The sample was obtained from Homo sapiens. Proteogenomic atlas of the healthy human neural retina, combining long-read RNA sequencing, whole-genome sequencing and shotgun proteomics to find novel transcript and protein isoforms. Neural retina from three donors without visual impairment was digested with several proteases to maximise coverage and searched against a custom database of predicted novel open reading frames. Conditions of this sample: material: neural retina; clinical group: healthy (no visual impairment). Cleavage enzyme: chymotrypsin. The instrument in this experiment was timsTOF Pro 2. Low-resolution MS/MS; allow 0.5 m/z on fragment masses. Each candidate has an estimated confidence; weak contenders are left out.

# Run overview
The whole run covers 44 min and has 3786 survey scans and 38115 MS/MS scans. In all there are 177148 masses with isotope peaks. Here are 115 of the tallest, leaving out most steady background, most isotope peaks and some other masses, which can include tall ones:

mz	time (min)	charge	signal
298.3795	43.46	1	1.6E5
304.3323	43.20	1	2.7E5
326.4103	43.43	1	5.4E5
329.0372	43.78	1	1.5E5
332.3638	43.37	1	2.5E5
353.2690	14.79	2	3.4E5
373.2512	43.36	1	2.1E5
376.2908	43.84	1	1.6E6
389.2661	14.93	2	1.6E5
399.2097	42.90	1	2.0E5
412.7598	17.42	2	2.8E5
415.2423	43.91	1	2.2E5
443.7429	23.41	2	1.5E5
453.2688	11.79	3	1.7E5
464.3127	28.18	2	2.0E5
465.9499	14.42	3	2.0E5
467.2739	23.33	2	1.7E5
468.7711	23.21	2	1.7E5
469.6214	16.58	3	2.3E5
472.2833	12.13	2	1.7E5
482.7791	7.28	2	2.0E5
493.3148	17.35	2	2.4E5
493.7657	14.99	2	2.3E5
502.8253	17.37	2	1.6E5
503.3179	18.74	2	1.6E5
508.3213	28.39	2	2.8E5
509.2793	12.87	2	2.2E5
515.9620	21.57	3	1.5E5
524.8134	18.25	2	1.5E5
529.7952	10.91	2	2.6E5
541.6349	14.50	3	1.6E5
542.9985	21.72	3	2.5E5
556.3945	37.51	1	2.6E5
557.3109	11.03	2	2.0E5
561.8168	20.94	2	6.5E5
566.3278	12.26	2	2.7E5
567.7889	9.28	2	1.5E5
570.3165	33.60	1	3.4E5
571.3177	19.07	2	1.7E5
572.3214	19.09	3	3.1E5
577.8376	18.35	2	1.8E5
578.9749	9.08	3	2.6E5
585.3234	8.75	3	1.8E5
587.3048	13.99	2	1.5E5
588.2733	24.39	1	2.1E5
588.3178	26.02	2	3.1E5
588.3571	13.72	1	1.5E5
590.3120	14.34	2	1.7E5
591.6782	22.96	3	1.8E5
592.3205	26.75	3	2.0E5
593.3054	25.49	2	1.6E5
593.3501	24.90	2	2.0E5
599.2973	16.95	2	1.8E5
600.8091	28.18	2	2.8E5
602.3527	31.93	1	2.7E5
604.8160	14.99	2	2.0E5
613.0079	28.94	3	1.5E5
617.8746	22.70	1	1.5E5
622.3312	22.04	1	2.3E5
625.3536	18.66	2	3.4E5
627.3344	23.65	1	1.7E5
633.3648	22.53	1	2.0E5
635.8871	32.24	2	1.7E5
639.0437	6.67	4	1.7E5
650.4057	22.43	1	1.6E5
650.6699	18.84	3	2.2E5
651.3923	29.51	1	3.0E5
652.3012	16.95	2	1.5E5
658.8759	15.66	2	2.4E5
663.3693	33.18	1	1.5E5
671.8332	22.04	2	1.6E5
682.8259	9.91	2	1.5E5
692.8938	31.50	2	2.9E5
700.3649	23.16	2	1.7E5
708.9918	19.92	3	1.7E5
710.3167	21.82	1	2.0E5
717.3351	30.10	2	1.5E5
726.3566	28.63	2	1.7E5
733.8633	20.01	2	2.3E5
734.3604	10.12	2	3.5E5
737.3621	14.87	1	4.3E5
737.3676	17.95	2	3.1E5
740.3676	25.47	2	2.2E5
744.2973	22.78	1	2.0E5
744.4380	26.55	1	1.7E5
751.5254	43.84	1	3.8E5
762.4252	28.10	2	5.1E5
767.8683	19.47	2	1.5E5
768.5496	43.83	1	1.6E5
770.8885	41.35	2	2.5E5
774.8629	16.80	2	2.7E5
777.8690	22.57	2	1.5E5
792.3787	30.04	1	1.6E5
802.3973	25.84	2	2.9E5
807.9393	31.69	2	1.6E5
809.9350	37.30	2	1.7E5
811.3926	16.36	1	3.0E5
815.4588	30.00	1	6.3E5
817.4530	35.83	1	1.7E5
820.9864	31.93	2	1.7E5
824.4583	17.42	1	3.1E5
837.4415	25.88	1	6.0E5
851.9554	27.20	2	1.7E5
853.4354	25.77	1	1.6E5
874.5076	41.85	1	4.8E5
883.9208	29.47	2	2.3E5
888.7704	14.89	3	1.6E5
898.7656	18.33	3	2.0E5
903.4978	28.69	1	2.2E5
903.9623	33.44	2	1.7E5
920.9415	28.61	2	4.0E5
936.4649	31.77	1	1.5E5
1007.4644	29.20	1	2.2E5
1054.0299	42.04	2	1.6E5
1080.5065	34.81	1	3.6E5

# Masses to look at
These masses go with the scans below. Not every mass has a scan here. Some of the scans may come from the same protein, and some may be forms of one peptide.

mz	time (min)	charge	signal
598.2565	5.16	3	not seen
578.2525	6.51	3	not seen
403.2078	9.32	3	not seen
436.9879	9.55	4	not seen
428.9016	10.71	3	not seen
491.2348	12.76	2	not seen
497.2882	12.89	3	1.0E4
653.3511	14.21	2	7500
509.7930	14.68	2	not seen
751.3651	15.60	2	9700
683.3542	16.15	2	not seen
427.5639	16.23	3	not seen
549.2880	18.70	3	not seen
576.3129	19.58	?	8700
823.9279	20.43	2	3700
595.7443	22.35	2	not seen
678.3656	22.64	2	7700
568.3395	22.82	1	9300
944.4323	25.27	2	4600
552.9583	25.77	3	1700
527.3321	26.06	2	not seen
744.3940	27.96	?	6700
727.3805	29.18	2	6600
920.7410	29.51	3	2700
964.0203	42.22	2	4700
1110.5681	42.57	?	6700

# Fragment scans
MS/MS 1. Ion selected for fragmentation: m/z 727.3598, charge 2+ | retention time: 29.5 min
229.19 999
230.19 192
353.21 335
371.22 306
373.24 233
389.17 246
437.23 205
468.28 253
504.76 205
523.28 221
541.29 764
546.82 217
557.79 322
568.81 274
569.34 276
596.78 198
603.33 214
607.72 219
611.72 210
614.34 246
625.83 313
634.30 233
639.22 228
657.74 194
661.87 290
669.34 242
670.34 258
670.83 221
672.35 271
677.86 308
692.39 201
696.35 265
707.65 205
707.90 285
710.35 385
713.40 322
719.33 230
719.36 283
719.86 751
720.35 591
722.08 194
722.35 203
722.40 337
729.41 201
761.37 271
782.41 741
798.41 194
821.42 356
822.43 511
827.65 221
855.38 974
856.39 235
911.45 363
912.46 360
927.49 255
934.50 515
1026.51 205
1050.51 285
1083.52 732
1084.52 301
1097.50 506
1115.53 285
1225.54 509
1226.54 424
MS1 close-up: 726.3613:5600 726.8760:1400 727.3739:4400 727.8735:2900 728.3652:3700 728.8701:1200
Sequence: ELQPSNLEADQPL
Estimated confidence: very high
Close rivals: none
Source protein: BAG family molecular chaperone regulator 3 (BAG3, O95817)
Peak labels: {"y2": 229.19, "b7": 782.41, "y10": 1083.52, "b11": 1225.54, "b10": 1097.50, "b11 iso1": 1226.54, "b8": 911.45, "b3-H2O": 353.21, "b3": 371.22, "y10 iso1": 1084.52, "y6": 672.35, "b4": 468.28, "b6": 669.34}

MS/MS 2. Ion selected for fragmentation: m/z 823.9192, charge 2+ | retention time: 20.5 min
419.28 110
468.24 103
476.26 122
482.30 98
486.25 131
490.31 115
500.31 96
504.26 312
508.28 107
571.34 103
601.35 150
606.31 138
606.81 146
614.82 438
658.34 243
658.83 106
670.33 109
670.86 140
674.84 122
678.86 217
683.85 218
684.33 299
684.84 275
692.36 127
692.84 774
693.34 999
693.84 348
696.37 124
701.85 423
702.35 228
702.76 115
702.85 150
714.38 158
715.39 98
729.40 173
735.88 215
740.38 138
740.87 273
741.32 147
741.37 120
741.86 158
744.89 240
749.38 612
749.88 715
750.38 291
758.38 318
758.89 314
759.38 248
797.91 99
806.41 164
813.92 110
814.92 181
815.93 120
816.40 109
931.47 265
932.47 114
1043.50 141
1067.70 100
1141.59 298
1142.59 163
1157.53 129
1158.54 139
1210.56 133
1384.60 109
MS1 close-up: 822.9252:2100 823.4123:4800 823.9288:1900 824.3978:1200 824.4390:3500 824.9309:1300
Sequence: AKATGATQQDANASSLL
Estimated confidence: very high
Close rivals: none
Source protein: Nucleolar and coiled-body phosphoprotein 1 (NOLC1, Q14978)
Peak labels: {"b13^2": 614.82, "b15^2": 701.85, "b16^2": 758.38, "y7-NH3 or b14^2": 658.34, "parent-H2O^2": 814.92, "b8": 729.40, "b7": 601.35, "b11": 1043.50, "b13-H2O": 1210.56, "b12": 1157.53, "y5": 490.31, "y4": 419.28, "b15-H2O": 1384.60, "b6-H2O": 482.30, "b6": 500.31}

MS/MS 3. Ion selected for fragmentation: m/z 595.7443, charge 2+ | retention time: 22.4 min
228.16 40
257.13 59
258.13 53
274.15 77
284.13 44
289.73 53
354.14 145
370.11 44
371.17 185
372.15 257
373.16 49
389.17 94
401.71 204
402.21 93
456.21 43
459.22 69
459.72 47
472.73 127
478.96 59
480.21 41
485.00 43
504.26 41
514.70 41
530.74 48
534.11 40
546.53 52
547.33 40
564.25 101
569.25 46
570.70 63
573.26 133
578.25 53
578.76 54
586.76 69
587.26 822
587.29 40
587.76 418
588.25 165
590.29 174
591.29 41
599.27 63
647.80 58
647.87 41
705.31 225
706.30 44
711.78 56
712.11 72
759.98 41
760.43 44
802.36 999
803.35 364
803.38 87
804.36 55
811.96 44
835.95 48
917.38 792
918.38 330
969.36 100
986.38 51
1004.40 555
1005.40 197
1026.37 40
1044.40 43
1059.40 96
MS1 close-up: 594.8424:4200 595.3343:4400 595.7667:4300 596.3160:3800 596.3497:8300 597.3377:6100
Sequence: WSDPDDRGGW
Estimated confidence: very high
Close rivals: none
Source protein: Serine/threonine-protein phosphatase 2A catalytic subunit alpha isoform (PPP2CA, P67775) (or a close relative)
Peak labels: {"y7": 802.36, "y8": 917.38, "y9": 1004.40, "y7 iso1": 803.35, "y8 iso1": 918.38, "b3-NH3": 372.15, "y6": 705.31, "y7^2": 401.71, "y9 iso1": 1005.40, "b3-H2O": 371.17, "y5": 590.29, "y5-NH3 or a5": 573.26, "b9-NH3": 969.36, "b3": 389.17, "b2": 274.15, "parent-H2O^2": 586.76, "y8^2": 459.22, "b3-NH3 iso1": 373.16, "y6 iso1": 706.30, "y5 iso1": 591.29}

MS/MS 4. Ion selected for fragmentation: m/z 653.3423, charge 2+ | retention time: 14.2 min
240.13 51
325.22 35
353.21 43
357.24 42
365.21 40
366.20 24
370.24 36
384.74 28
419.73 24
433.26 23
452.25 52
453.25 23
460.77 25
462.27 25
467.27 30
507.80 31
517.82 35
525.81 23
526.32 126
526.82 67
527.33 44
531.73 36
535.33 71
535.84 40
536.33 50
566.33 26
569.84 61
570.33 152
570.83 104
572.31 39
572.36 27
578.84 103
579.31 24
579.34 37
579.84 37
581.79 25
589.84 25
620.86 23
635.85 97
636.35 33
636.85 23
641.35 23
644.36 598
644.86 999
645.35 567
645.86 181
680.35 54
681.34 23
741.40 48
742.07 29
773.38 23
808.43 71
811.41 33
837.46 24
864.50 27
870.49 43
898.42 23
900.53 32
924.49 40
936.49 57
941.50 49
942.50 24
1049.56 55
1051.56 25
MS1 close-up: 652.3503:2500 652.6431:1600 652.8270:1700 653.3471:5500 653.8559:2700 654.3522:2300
Sequence: QQLQKDLSKSM
Estimated confidence: very high
Close rivals: none
Source protein: Prefoldin subunit 6 (PFDN6, O15212)
Peak labels: {"parent-H2O^2": 644.36, "b9-H2O^2": 526.32, "b10^2": 578.84, "y7": 808.43, "y8": 936.49, "y9": 1049.56, "y6": 680.35, "y4": 452.25, "b2-NH3": 240.13, "b8": 941.50, "b6": 741.40, "b3-NH3": 353.21, "b8-NH3": 924.49, "y3": 365.21, "b3": 370.24, "b9-H2O": 1051.56, "b8 iso1": 942.50, "b7-NH3": 837.46, "y6 iso1": 681.34}

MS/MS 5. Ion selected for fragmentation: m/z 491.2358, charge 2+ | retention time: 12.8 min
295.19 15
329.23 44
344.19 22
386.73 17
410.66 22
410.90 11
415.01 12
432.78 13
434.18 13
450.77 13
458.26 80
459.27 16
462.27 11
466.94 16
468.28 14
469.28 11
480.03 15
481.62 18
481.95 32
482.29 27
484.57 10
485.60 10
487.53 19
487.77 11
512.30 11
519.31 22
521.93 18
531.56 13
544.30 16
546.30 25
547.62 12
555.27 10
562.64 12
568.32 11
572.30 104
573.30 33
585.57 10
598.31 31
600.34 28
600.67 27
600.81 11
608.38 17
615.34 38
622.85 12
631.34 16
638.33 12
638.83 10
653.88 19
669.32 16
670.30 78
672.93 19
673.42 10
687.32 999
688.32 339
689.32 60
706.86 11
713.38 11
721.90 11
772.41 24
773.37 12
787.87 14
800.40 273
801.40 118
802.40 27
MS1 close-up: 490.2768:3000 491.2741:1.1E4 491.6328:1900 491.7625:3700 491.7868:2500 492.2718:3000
Sequence: RATENDIY
Estimated confidence: high
Close rivals: none
Source protein: Heterogeneous nuclear ribonucleoprotein H (HNRNPH1, P31943) (or a close relative)
Peak labels: {"b6": 687.32, "b6 iso1": 688.32, "b7": 800.40, "b7 iso1": 801.40, "b5": 572.30, "b4": 458.26, "b6-NH3": 670.30, "b3": 329.23, "b5 iso1": 573.30, "parent-H2O^2": 482.29, "a7": 772.41, "b6^2": 344.19, "b4 iso1": 459.27}

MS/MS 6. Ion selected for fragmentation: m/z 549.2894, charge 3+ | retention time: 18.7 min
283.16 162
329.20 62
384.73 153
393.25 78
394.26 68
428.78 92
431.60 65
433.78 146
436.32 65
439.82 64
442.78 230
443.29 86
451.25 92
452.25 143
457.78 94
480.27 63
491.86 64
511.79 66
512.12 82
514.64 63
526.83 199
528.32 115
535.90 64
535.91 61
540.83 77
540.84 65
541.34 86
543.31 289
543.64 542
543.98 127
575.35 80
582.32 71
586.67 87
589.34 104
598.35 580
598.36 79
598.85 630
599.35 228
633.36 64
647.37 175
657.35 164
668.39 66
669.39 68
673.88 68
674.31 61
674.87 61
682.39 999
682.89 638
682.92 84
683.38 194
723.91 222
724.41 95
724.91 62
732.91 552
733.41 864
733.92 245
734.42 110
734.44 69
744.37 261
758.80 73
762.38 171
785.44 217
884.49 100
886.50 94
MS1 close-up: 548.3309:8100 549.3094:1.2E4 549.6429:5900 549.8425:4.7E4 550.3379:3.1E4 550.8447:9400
Sequence: RIEGSNKVPVDPATY
Estimated confidence: very high
Close rivals: none
Source protein: Gelsolin (GSN, P06396)
Peak labels: {"b13^2": 682.39, "b11^2": 598.35, "b14^2": 732.91, "parent-H2O^3": 543.64, "b5": 543.31, "b8^2": 442.78, "b14-H2O^2": 723.91, "b7": 785.44, "y7": 762.38, "b6": 657.35, "y2": 283.16, "b8-H2O^2": 433.78, "b11-H2O^2": 589.34, "b8": 884.49, "y4": 451.25, "b7^2": 393.25, "b10^2": 540.83, "b6^2": 329.20}

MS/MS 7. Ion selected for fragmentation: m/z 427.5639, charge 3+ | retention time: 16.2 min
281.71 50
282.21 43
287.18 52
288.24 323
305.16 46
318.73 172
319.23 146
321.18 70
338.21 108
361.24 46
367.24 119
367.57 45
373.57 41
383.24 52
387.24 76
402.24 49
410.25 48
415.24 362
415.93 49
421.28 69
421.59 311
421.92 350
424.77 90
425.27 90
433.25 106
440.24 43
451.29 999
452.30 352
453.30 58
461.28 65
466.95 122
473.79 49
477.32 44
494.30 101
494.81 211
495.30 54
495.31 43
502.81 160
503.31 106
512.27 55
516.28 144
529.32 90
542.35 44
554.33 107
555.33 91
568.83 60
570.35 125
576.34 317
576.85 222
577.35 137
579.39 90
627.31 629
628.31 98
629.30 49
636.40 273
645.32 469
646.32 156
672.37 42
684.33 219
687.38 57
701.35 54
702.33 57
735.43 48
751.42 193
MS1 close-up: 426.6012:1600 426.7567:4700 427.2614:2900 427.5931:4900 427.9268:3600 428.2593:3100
Sequence: EFRPDGKLRY
Estimated confidence: very high
Close rivals: none
Source protein: Protein mago nashi homolog 2 (MAGOHB, Q96A72) (or a close relative)
Peak labels: {"y3": 451.29, "b5-H2O": 627.31, "b5": 645.32, "b3-H2O": 415.24, "y3 iso1": 452.30, "parent-H2O^3": 421.92, "y9^2": 576.34, "y5": 636.40, "b6-H2O": 684.33, "y6": 751.42, "y5^2": 318.73, "y8^2": 502.81, "b5 iso1": 646.32, "y6-H2O^2 or b9^3": 367.24, "y2": 338.21, "b3": 433.25, "b5-H2O iso1": 628.31, "y4": 579.39, "y7^2": 424.77, "y2-NH3": 321.18, "b6": 702.33, "b4-H2O": 512.27}

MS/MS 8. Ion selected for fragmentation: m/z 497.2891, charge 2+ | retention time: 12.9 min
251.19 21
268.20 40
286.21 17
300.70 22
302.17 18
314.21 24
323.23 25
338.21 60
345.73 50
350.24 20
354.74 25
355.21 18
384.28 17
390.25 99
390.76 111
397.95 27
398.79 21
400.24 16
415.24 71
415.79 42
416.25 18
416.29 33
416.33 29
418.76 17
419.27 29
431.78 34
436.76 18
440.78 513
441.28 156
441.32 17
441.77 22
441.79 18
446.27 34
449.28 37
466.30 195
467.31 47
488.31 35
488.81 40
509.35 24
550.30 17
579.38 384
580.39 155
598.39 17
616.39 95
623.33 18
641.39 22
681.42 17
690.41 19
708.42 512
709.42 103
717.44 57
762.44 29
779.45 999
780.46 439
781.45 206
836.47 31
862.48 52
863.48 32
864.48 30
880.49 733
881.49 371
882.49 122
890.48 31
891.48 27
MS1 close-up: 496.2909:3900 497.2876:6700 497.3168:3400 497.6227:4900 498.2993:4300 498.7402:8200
Sequence: ITAEIKRY
Estimated confidence: high
Close rivals: none
Source protein: Prefoldin subunit 6 (PFDN6, O15212) (or a close relative)
Peak labels: {"y6": 779.45, "y7": 880.49, "y7^2": 440.78, "y5": 708.42, "y6 iso1": 780.46, "y4": 579.38, "y7 iso1": 881.49, "y3": 466.30, "y4 iso1": 580.39, "y5 iso1": 709.42, "y6^2": 390.25, "b4": 415.24, "y2": 338.21, "y7-H2O": 862.48, "y3 iso1": 467.31, "b3-H2O": 268.20, "y3-NH3": 449.28, "parent-H2O^2": 488.31, "y6-NH3": 762.44, "y5^2": 354.74}

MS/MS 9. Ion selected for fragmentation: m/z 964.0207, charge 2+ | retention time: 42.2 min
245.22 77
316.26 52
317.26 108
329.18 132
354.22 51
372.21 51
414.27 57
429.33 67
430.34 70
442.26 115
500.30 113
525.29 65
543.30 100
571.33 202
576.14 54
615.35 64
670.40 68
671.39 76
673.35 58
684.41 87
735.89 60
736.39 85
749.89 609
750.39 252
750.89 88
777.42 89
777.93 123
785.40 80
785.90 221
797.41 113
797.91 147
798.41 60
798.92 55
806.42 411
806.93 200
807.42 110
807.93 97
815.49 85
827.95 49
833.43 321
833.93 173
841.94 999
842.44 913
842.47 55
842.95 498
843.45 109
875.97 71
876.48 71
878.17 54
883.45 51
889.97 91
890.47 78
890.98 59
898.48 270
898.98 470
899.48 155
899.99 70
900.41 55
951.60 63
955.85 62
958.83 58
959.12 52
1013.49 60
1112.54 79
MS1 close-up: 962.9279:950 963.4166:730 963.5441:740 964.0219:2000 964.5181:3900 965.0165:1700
Sequence: EAQLTENNIVKEELALL
Estimated confidence: very high
Close rivals: none
Source protein: Prefoldin subunit 6 (PFDN6, O15212)
Peak labels: {"b15^2": 841.94, "b13^2": 749.89, "b14^2": 806.42, "b16^2": 898.48, "y10^2": 571.33, "b3": 329.18, "b4": 442.26, "y7-H2O or b14-H2O^2": 797.41, "b5": 543.30, "y7": 815.49, "b10": 1112.54, "y2": 245.22, "y4": 429.33, "b5-H2O": 525.29, "b9": 1013.49, "a4": 414.27, "y3": 316.26, "b8-NH3": 883.45}

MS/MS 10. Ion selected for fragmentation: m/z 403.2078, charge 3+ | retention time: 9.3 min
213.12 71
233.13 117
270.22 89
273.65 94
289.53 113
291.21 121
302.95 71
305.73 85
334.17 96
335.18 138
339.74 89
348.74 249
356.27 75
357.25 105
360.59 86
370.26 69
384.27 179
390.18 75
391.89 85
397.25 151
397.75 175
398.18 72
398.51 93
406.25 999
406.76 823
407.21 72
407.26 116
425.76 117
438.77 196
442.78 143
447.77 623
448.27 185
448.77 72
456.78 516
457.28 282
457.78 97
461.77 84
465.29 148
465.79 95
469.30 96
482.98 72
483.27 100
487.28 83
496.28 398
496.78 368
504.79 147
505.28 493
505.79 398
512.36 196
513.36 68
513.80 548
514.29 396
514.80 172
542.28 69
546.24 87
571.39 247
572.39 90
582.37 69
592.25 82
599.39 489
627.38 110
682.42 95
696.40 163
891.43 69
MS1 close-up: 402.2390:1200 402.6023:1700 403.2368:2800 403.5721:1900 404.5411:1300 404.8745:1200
Sequence: RIGGKSPDTNY
Estimated confidence: very high
Close rivals: none
Source protein: Serine/threonine-protein phosphatase 2A catalytic subunit alpha isoform (PPP2CA, P67775) (or a close relative)
Peak labels: {"b8^2": 406.25, "b9-H2O^2": 447.77, "b10^2": 513.80, "b9^2": 456.78, "b6": 599.39, "b7^2": 348.74, "b5": 512.36, "b4": 384.27, "b7 or y6": 696.40, "b10-H2O^2": 504.79, "b6-H2O^2": 291.21, "b2": 270.22, "y5-NH3": 592.25, "a4": 356.27, "b6-NH3": 582.37, "b5 iso1": 513.36}

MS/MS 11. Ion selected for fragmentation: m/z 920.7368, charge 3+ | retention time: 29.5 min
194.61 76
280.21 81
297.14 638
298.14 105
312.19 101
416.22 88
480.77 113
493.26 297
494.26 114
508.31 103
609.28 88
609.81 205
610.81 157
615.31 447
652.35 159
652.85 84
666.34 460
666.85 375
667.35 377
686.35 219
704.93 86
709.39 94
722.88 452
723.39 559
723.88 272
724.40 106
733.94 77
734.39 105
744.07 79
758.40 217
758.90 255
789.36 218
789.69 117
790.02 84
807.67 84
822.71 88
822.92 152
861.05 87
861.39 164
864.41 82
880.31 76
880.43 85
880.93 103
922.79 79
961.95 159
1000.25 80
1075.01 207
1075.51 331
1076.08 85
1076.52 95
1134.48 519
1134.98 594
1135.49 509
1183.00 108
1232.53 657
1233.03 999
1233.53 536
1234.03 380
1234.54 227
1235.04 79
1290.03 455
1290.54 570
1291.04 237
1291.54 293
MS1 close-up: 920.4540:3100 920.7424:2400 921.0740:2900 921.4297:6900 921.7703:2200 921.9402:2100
Sequence: KHLEPEPEEEIIAEDYDDDPVDY
Estimated confidence: very high
Close rivals: none
Source protein: Polyglutamine-binding protein 1 (PQBP1, O60828)
Peak labels: {"b21^2": 1233.03, "y2": 297.14, "b19^2": 1134.98, "b22^2": 1290.54, "y6": 723.39, "b11^2": 666.34, "b12^2": 722.88, "y4": 493.26, "b20^3": 789.36, "b13^2": 758.40, "b10^2": 609.81, "b16^2": 961.95, "b14^2": 822.92, "y4 iso1": 494.26, "b8^2": 480.77, "b20^2": 1183.00, "b6": 734.39, "b4": 508.31, "b7^2": 416.22, "b15^2": 880.43}

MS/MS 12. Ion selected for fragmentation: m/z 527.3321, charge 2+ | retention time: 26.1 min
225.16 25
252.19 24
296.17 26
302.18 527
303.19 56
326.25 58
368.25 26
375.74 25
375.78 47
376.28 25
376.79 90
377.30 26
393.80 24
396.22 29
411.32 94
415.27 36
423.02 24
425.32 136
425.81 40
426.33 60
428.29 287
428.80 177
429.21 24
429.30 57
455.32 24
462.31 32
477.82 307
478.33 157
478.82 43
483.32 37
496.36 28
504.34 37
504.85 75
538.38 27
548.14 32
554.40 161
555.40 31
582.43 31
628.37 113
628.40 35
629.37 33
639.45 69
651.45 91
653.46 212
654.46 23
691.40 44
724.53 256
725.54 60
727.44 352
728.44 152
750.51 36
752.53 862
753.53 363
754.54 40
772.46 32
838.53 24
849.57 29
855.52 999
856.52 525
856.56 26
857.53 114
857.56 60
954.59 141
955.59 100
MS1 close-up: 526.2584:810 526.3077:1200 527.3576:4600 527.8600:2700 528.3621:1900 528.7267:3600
Sequence: VVKVRGLPW
Estimated confidence: very high
Close rivals: none
Source protein: Heterogeneous nuclear ribonucleoprotein H (HNRNPH1, P31943) (or a close relative)
Peak labels: {"y7": 855.52, "b7": 752.53, "y2": 302.18, "y7 iso1": 856.52, "b7 iso1": 753.53, "y6": 727.44, "y8^2": 477.82, "y7^2": 428.29, "a7": 724.53, "a5": 554.40, "y6 iso1": 728.44, "y8": 954.59, "b8^2": 425.32, "y5": 628.37, "y8 iso1": 955.59, "b7^2": 376.79, "b6": 639.45, "b4": 426.33, "y3": 415.27, "b5": 582.43, "b8": 849.57, "y7-NH3": 838.53}

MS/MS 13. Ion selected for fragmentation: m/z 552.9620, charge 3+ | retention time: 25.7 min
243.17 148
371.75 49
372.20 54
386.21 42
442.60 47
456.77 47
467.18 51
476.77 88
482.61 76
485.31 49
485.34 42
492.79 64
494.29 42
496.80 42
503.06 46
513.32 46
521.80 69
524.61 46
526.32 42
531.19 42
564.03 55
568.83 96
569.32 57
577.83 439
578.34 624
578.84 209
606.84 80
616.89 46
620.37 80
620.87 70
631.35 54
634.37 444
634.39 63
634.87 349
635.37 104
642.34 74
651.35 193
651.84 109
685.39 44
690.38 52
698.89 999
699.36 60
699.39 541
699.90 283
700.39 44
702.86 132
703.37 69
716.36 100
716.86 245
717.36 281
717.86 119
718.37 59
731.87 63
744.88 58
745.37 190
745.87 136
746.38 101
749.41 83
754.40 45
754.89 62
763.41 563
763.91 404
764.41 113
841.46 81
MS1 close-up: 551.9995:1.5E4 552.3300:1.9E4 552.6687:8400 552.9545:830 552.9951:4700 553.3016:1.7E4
Sequence: KQKQQEAALELEEL
Estimated confidence: very high
Close rivals: none
Source protein: Caldesmon (CALD1, Q05682)
Peak labels: {"b12^2": 698.89, "b13^2": 763.41, "b11^2": 634.37, "b10^2": 577.83, "y6": 745.37, "y2-H2O": 243.17, "b10-H2O^2": 568.83, "b7": 841.46, "y3-H2O": 372.20, "b8^2": 456.77}

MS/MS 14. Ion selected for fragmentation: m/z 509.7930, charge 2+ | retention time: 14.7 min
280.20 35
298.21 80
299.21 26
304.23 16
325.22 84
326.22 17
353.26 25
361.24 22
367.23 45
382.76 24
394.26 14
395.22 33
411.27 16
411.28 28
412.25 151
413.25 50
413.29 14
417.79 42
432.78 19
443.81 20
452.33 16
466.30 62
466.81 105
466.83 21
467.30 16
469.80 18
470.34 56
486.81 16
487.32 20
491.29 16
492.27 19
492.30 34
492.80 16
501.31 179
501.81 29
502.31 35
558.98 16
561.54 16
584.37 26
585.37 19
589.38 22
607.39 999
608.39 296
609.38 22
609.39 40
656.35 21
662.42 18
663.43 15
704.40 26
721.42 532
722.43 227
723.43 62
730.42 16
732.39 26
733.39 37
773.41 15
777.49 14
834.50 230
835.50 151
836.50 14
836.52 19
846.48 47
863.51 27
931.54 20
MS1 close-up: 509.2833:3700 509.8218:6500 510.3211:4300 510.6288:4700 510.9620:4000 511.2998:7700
Sequence: SPLNPVRVH
Estimated confidence: very high
Close rivals: none
Source protein: Heterogeneous nuclear ribonucleoprotein H (HNRNPH1, P31943) (or a close relative)
Peak labels: {"y5": 607.39, "y6": 721.42, "b6": 608.39, "y7": 834.50, "y6 iso1": 722.43, "y7 iso1": 835.50, "b4": 412.25, "b3": 298.21, "y8^2": 466.30, "b4 iso1": 413.25, "b8-NH3": 846.48, "y7^2": 417.79, "b3-H2O": 280.20, "b4-NH3": 395.22, "y3": 411.28, "b8": 863.51, "y6-NH3": 704.40, "b6 iso1": 609.38, "y5-H2O": 589.38, "y6^2": 361.24}

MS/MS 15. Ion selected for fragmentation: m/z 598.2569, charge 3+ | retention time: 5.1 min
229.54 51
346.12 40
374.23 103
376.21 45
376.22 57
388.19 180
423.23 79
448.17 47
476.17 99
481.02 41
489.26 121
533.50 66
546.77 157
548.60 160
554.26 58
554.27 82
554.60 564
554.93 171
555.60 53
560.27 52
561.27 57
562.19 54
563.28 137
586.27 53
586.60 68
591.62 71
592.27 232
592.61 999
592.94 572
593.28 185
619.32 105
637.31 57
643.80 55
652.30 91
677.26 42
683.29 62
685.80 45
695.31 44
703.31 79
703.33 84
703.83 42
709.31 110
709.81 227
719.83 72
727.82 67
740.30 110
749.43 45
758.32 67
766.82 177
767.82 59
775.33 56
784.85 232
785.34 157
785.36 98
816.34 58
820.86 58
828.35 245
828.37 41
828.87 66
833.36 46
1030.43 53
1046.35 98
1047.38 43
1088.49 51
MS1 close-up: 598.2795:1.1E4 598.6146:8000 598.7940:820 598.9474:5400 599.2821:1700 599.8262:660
Sequence: HSYPSEDDDKKDDKN
Estimated confidence: very high
Close rivals: none
Source protein: Chromobox protein homolog 1 (CBX1, P83916)
Peak labels: {"parent-H2O^3": 592.61, "b14^3": 554.60, "y14^2": 828.35, "y13^2": 784.85, "b3": 388.19, "b13^2": 766.82, "y9^2": 546.77, "y8^2": 489.26, "b12^2": 709.31, "y5": 619.32, "y6^2": 374.23, "b9": 1046.35, "y12^2": 703.33, "b6-H2O": 683.29, "b7": 816.34, "y3": 376.22, "b9 iso1": 1047.38}

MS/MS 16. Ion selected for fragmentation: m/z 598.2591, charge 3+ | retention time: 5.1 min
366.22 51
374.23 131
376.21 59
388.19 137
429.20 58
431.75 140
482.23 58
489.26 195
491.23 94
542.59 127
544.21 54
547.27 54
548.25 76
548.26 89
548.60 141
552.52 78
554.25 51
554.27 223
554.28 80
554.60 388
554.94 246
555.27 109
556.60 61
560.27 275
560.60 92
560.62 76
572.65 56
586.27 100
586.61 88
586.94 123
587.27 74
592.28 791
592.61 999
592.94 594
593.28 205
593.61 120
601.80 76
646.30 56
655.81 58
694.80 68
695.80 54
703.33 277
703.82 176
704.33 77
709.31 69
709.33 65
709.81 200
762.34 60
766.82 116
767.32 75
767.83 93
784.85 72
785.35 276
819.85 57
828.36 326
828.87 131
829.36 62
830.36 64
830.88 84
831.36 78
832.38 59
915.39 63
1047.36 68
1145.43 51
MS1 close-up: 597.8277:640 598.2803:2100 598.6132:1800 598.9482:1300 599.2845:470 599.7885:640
The same precursor as scan 15 and at about the same time. Recurring here: that scan's b13^2, b14^3, y3, y6^2, y8^2, y12^2, y13^2 and y14^2.
Sequence: HSYPSEDDDKKDDKN
Estimated confidence: very high
Close rivals: none
Source protein: Chromobox protein homolog 1 (CBX1, P83916)
Peak labels: {"parent-H2O^3": 592.61, "b14^3": 554.60, "y14^2": 828.36, "y12^2": 703.33, "y8^2": 489.26, "y7^2": 431.75, "b3": 388.19, "y6^2": 374.23, "b13^2": 766.82, "y4": 491.23, "b14^2": 830.88, "y13^2": 784.85, "b12^2": 709.31, "y3": 376.21}

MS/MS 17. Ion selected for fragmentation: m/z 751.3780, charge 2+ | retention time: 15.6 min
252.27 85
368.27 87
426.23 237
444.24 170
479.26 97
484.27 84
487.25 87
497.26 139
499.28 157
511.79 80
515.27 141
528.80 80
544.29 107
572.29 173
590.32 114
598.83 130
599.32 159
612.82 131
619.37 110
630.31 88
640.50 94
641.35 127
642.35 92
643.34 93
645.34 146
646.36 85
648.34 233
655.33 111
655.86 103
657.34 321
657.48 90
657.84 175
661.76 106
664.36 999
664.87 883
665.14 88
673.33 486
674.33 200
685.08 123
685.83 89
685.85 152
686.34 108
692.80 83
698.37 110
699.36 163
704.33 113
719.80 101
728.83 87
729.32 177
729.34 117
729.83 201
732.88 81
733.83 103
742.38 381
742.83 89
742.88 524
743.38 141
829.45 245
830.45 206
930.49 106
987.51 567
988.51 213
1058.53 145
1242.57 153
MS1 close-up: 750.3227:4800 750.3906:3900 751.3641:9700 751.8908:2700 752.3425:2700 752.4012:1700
Sequence: SSPTAAGTPNKETAGL
Estimated confidence: very high
Close rivals: none
Source protein: Caldesmon (CALD1, Q05682)
Peak labels: {"y14^2": 664.36, "y10": 987.51, "b8": 673.33, "parent-H2O^2": 742.38, "b14^2": 657.34, "y8": 829.45, "b5-H2O": 426.23, "y10 iso1": 988.51, "b8 iso1": 674.33, "b7": 572.29, "b5": 444.24, "b13": 1242.57, "a8": 645.34, "y11": 1058.53, "b6": 515.27, "b6-H2O": 497.26, "b8-H2O": 655.33, "a7": 544.29, "y9": 930.49, "a6": 487.25}

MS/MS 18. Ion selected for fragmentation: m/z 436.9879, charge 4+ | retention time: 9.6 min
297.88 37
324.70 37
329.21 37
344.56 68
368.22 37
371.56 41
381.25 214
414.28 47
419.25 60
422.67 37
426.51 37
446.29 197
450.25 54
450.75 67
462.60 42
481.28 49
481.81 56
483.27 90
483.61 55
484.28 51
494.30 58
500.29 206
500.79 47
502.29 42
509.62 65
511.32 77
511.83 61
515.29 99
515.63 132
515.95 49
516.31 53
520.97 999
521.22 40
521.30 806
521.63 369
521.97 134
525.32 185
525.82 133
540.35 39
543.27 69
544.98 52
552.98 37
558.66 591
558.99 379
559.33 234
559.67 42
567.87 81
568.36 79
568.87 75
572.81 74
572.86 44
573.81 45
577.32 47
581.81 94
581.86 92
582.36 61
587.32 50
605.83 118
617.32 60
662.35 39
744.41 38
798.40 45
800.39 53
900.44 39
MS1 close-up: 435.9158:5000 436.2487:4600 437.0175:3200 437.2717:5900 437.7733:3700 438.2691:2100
Sequence: YIAVGISGAIQHLAGM[Oxidation]K
Estimated confidence: very low
Close rivals: VAVLQGHTGSITSLQFS, very low
The fragments do not clearly separate these candidates.
Source protein: Electron transfer flavoprotein subunit alpha, mitochondrial (ETFA, P13804), if the peptide is right
Peak labels, taking the likeliest candidate: {"y10^2": 520.97, "b8^2": 381.25, "b12^2": 605.83, "b6": 617.32, "y7": 800.39}

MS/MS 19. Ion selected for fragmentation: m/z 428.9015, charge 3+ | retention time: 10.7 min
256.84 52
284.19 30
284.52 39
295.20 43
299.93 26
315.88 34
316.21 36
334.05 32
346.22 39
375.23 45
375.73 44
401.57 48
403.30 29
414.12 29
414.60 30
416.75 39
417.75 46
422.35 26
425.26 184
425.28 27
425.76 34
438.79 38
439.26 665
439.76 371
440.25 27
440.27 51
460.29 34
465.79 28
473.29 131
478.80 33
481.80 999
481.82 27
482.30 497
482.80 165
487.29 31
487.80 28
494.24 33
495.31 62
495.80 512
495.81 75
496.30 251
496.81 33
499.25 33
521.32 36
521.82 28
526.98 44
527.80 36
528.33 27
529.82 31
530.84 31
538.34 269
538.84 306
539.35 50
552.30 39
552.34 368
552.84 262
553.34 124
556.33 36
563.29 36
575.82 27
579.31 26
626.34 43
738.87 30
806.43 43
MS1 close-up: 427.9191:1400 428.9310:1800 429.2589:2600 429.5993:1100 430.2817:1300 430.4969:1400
Sequence: RHGGRQGQIIY
Estimated confidence: high
Close rivals: none
Source protein: Gelsolin (GSN, P06396)
Peak labels: {"y7^2 or b8^2": 439.26, "b9^2": 495.80, "b10^2": 552.34, "y2": 295.20}

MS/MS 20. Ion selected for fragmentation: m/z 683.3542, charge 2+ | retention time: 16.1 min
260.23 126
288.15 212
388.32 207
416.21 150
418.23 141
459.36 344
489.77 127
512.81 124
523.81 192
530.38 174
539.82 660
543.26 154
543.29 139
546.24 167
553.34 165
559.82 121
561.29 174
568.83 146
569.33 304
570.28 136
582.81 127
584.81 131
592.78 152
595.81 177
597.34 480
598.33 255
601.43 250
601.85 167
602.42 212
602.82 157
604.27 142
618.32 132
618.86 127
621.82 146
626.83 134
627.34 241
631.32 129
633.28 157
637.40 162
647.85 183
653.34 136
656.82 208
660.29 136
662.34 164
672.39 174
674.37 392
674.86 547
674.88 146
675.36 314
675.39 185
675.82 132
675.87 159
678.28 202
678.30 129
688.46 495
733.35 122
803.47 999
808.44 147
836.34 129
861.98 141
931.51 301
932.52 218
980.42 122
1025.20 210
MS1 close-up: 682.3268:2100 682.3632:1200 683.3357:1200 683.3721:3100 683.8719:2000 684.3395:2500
Sequence: ATDFQDSAAAKKL
Estimated confidence: very high
Close rivals: none
Source protein: Alpha-1-antichymotrypsin (SERPINA3, P01011)
Peak labels: {"y8": 803.47, "y10^2": 539.82, "y7": 688.46, "y11^2": 597.34, "parent-H2O^2": 674.37, "y4": 459.36, "y9": 931.51, "y6": 601.43, "y9 iso1": 932.52, "b3": 288.15, "y3": 388.32, "b6": 678.28, "y12^2": 647.85, "y5": 530.38, "b5-NH3": 546.24, "b6-H2O": 660.29, "b8": 836.34, "y2": 260.23}

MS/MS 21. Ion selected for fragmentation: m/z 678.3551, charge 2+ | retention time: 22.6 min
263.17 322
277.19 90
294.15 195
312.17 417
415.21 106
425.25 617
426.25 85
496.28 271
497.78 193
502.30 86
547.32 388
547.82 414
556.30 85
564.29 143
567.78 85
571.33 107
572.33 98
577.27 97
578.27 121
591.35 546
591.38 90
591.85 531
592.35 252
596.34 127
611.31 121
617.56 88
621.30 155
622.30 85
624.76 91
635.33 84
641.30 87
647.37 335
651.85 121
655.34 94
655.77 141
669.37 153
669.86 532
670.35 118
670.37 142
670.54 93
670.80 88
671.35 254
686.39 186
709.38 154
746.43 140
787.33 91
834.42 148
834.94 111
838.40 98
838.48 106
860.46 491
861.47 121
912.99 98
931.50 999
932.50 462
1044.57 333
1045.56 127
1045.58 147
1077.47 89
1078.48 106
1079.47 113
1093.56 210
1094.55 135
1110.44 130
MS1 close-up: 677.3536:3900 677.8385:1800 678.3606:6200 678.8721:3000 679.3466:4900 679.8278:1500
Sequence: SSHIANVERVPF
Estimated confidence: very high
Close rivals: none
Source protein: Gelsolin (GSN, P06396)
Peak labels: {"y8": 931.50, "b4": 425.25, "y10^2": 591.35, "y7": 860.46, "y8 iso1": 932.50, "b3": 312.17, "b10^2": 547.32, "y5": 647.37, "y9": 1044.57, "y2": 263.17, "b5": 496.28, "b10": 1093.56, "b3-H2O": 294.15, "b7": 709.38, "parent-H2O^2": 669.37, "y6": 746.43, "b10 iso1": 1094.55, "y9 iso1": 1045.56, "y7 iso1": 861.47, "b8": 838.48, "b4 iso1": 426.25}

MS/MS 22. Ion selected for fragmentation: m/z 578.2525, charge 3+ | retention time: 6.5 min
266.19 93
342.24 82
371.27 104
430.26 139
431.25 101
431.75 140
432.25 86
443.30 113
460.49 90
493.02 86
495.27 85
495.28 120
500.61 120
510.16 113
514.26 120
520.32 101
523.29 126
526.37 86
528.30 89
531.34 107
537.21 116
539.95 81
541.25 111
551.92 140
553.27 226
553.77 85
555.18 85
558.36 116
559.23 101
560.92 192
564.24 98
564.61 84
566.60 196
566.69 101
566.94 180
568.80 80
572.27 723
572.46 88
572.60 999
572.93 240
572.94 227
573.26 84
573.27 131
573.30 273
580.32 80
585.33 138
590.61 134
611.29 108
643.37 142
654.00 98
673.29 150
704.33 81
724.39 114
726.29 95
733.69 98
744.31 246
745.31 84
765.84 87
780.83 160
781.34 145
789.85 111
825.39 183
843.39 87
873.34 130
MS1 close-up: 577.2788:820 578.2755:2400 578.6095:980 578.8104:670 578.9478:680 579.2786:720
Sequence: QRNDDDEEEAARER
Estimated confidence: very high
Close rivals: none
Source protein: Caldesmon (CALD1, Q05682)
Peak labels: {"parent-H2O^3": 572.60, "b6": 744.31, "b7": 873.34, "y8^2": 495.28, "b4": 514.26, "b5-H2O": 611.29, "y4": 531.34, "b6-H2O": 726.29, "b6 iso1": 745.31}

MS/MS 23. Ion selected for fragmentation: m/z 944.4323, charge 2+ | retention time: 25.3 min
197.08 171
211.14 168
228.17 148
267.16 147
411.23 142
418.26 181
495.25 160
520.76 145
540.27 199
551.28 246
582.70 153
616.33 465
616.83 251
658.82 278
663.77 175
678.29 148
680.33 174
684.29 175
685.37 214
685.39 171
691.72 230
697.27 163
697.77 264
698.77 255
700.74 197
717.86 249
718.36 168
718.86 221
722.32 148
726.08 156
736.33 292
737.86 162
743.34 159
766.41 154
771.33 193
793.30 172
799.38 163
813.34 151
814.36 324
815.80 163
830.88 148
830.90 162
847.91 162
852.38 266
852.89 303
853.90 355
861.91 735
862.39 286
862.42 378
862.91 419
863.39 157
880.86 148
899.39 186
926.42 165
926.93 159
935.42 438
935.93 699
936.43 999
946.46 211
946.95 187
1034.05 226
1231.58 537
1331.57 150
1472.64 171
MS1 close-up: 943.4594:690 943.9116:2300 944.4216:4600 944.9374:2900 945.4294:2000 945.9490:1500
Sequence: VQSNQGEEETTRISYF
Estimated confidence: high
Close rivals: none
Source protein: Thioredoxin-like protein 1 (TXNL1, O43396)
Peak labels: {"b15^2": 861.91, "parent-H2O^2": 935.42, "y5": 685.37, "b5-NH3": 540.27, "b13": 1472.64, "b2-NH3": 211.14, "y14^2": 830.90, "b7": 743.34, "y11": 1331.57, "b2": 228.17, "b4-H2O": 411.23}

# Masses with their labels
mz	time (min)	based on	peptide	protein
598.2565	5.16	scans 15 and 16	HSYPSEDDDKKDDKN	CBX1
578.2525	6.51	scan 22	QRNDDDEEEAARER	CALD1
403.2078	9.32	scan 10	RIGGKSPDTNY	PPP2CA (or a close relative)
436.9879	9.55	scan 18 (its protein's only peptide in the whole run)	YIAVGISGAIQHLAGM[Oxidation]K (only a guess)	ETFA, if the peptide is right (rests on one peptide)
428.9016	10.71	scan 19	RHGGRQGQIIY	GSN
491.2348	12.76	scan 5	RATENDIY	HNRNPH1 (or a close relative)
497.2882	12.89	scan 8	ITAEIKRY	PFDN6 (or a close relative)
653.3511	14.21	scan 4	QQLQKDLSKSM	PFDN6
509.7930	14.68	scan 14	SPLNPVRVH	HNRNPH1 (or a close relative)
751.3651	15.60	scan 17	SSPTAAGTPNKETAGL	CALD1
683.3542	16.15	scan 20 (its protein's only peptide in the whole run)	ATDFQDSAAAKKL	SERPINA3 (rests on one peptide)
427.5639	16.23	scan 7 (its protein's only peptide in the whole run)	EFRPDGKLRY	MAGOHB (or a close relative) (rests on one peptide)
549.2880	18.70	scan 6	RIEGSNKVPVDPATY	GSN
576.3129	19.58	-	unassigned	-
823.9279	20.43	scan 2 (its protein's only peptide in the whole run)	AKATGATQQDANASSLL	NOLC1 (rests on one peptide)
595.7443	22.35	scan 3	WSDPDDRGGW	PPP2CA (or a close relative)
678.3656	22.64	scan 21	SSHIANVERVPF	GSN
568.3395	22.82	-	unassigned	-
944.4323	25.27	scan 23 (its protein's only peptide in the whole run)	VQSNQGEEETTRISYF	TXNL1 (rests on one peptide)
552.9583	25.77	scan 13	KQKQQEAALELEEL	CALD1
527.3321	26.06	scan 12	VVKVRGLPW	HNRNPH1 (or a close relative)
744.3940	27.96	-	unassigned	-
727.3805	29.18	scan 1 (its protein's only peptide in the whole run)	ELQPSNLEADQPL	BAG3 (rests on one peptide)
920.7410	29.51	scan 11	KHLEPEPEEEIIAEDYDDDPVDY	PQBP1
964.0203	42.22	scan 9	EAQLTENNIVKEELALL	PFDN6
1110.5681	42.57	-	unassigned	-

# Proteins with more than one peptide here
- Scans 3 and 10: 2 peptides of Serine/threonine-protein phosphatase 2A catalytic subunit alpha isoform (PPP2CA, P67775). These scans cover residues 70-80 and 200-209 of its 309 residues. Each could also come from a close relative.
- Scans 4, 8 and 9: 3 peptides of Prefoldin subunit 6 (PFDN6, O15212). These scans cover residues 17-27, 34-50 and 83-90 of its 129 residues. 1 of the peptides could also come from a close relative.
- Scans 5, 12 and 14: 3 peptides of Heterogeneous nuclear ribonucleoprotein H (HNRNPH1, P31943). These scans cover residues 12-20, 299-306 and 310-318 of its 449 residues. Each could also come from a close relative.
- Scans 6, 19 and 21: 3 peptides of Gelsolin (GSN, P06396). These scans cover residues 411-422, 451-465 and 481-491 of its 782 residues.
- Scans 13, 17 and 22: 3 peptides of Caldesmon (CALD1, Q05682). These scans cover residues 28-41, 555-568 and 723-738 of its 793 residues.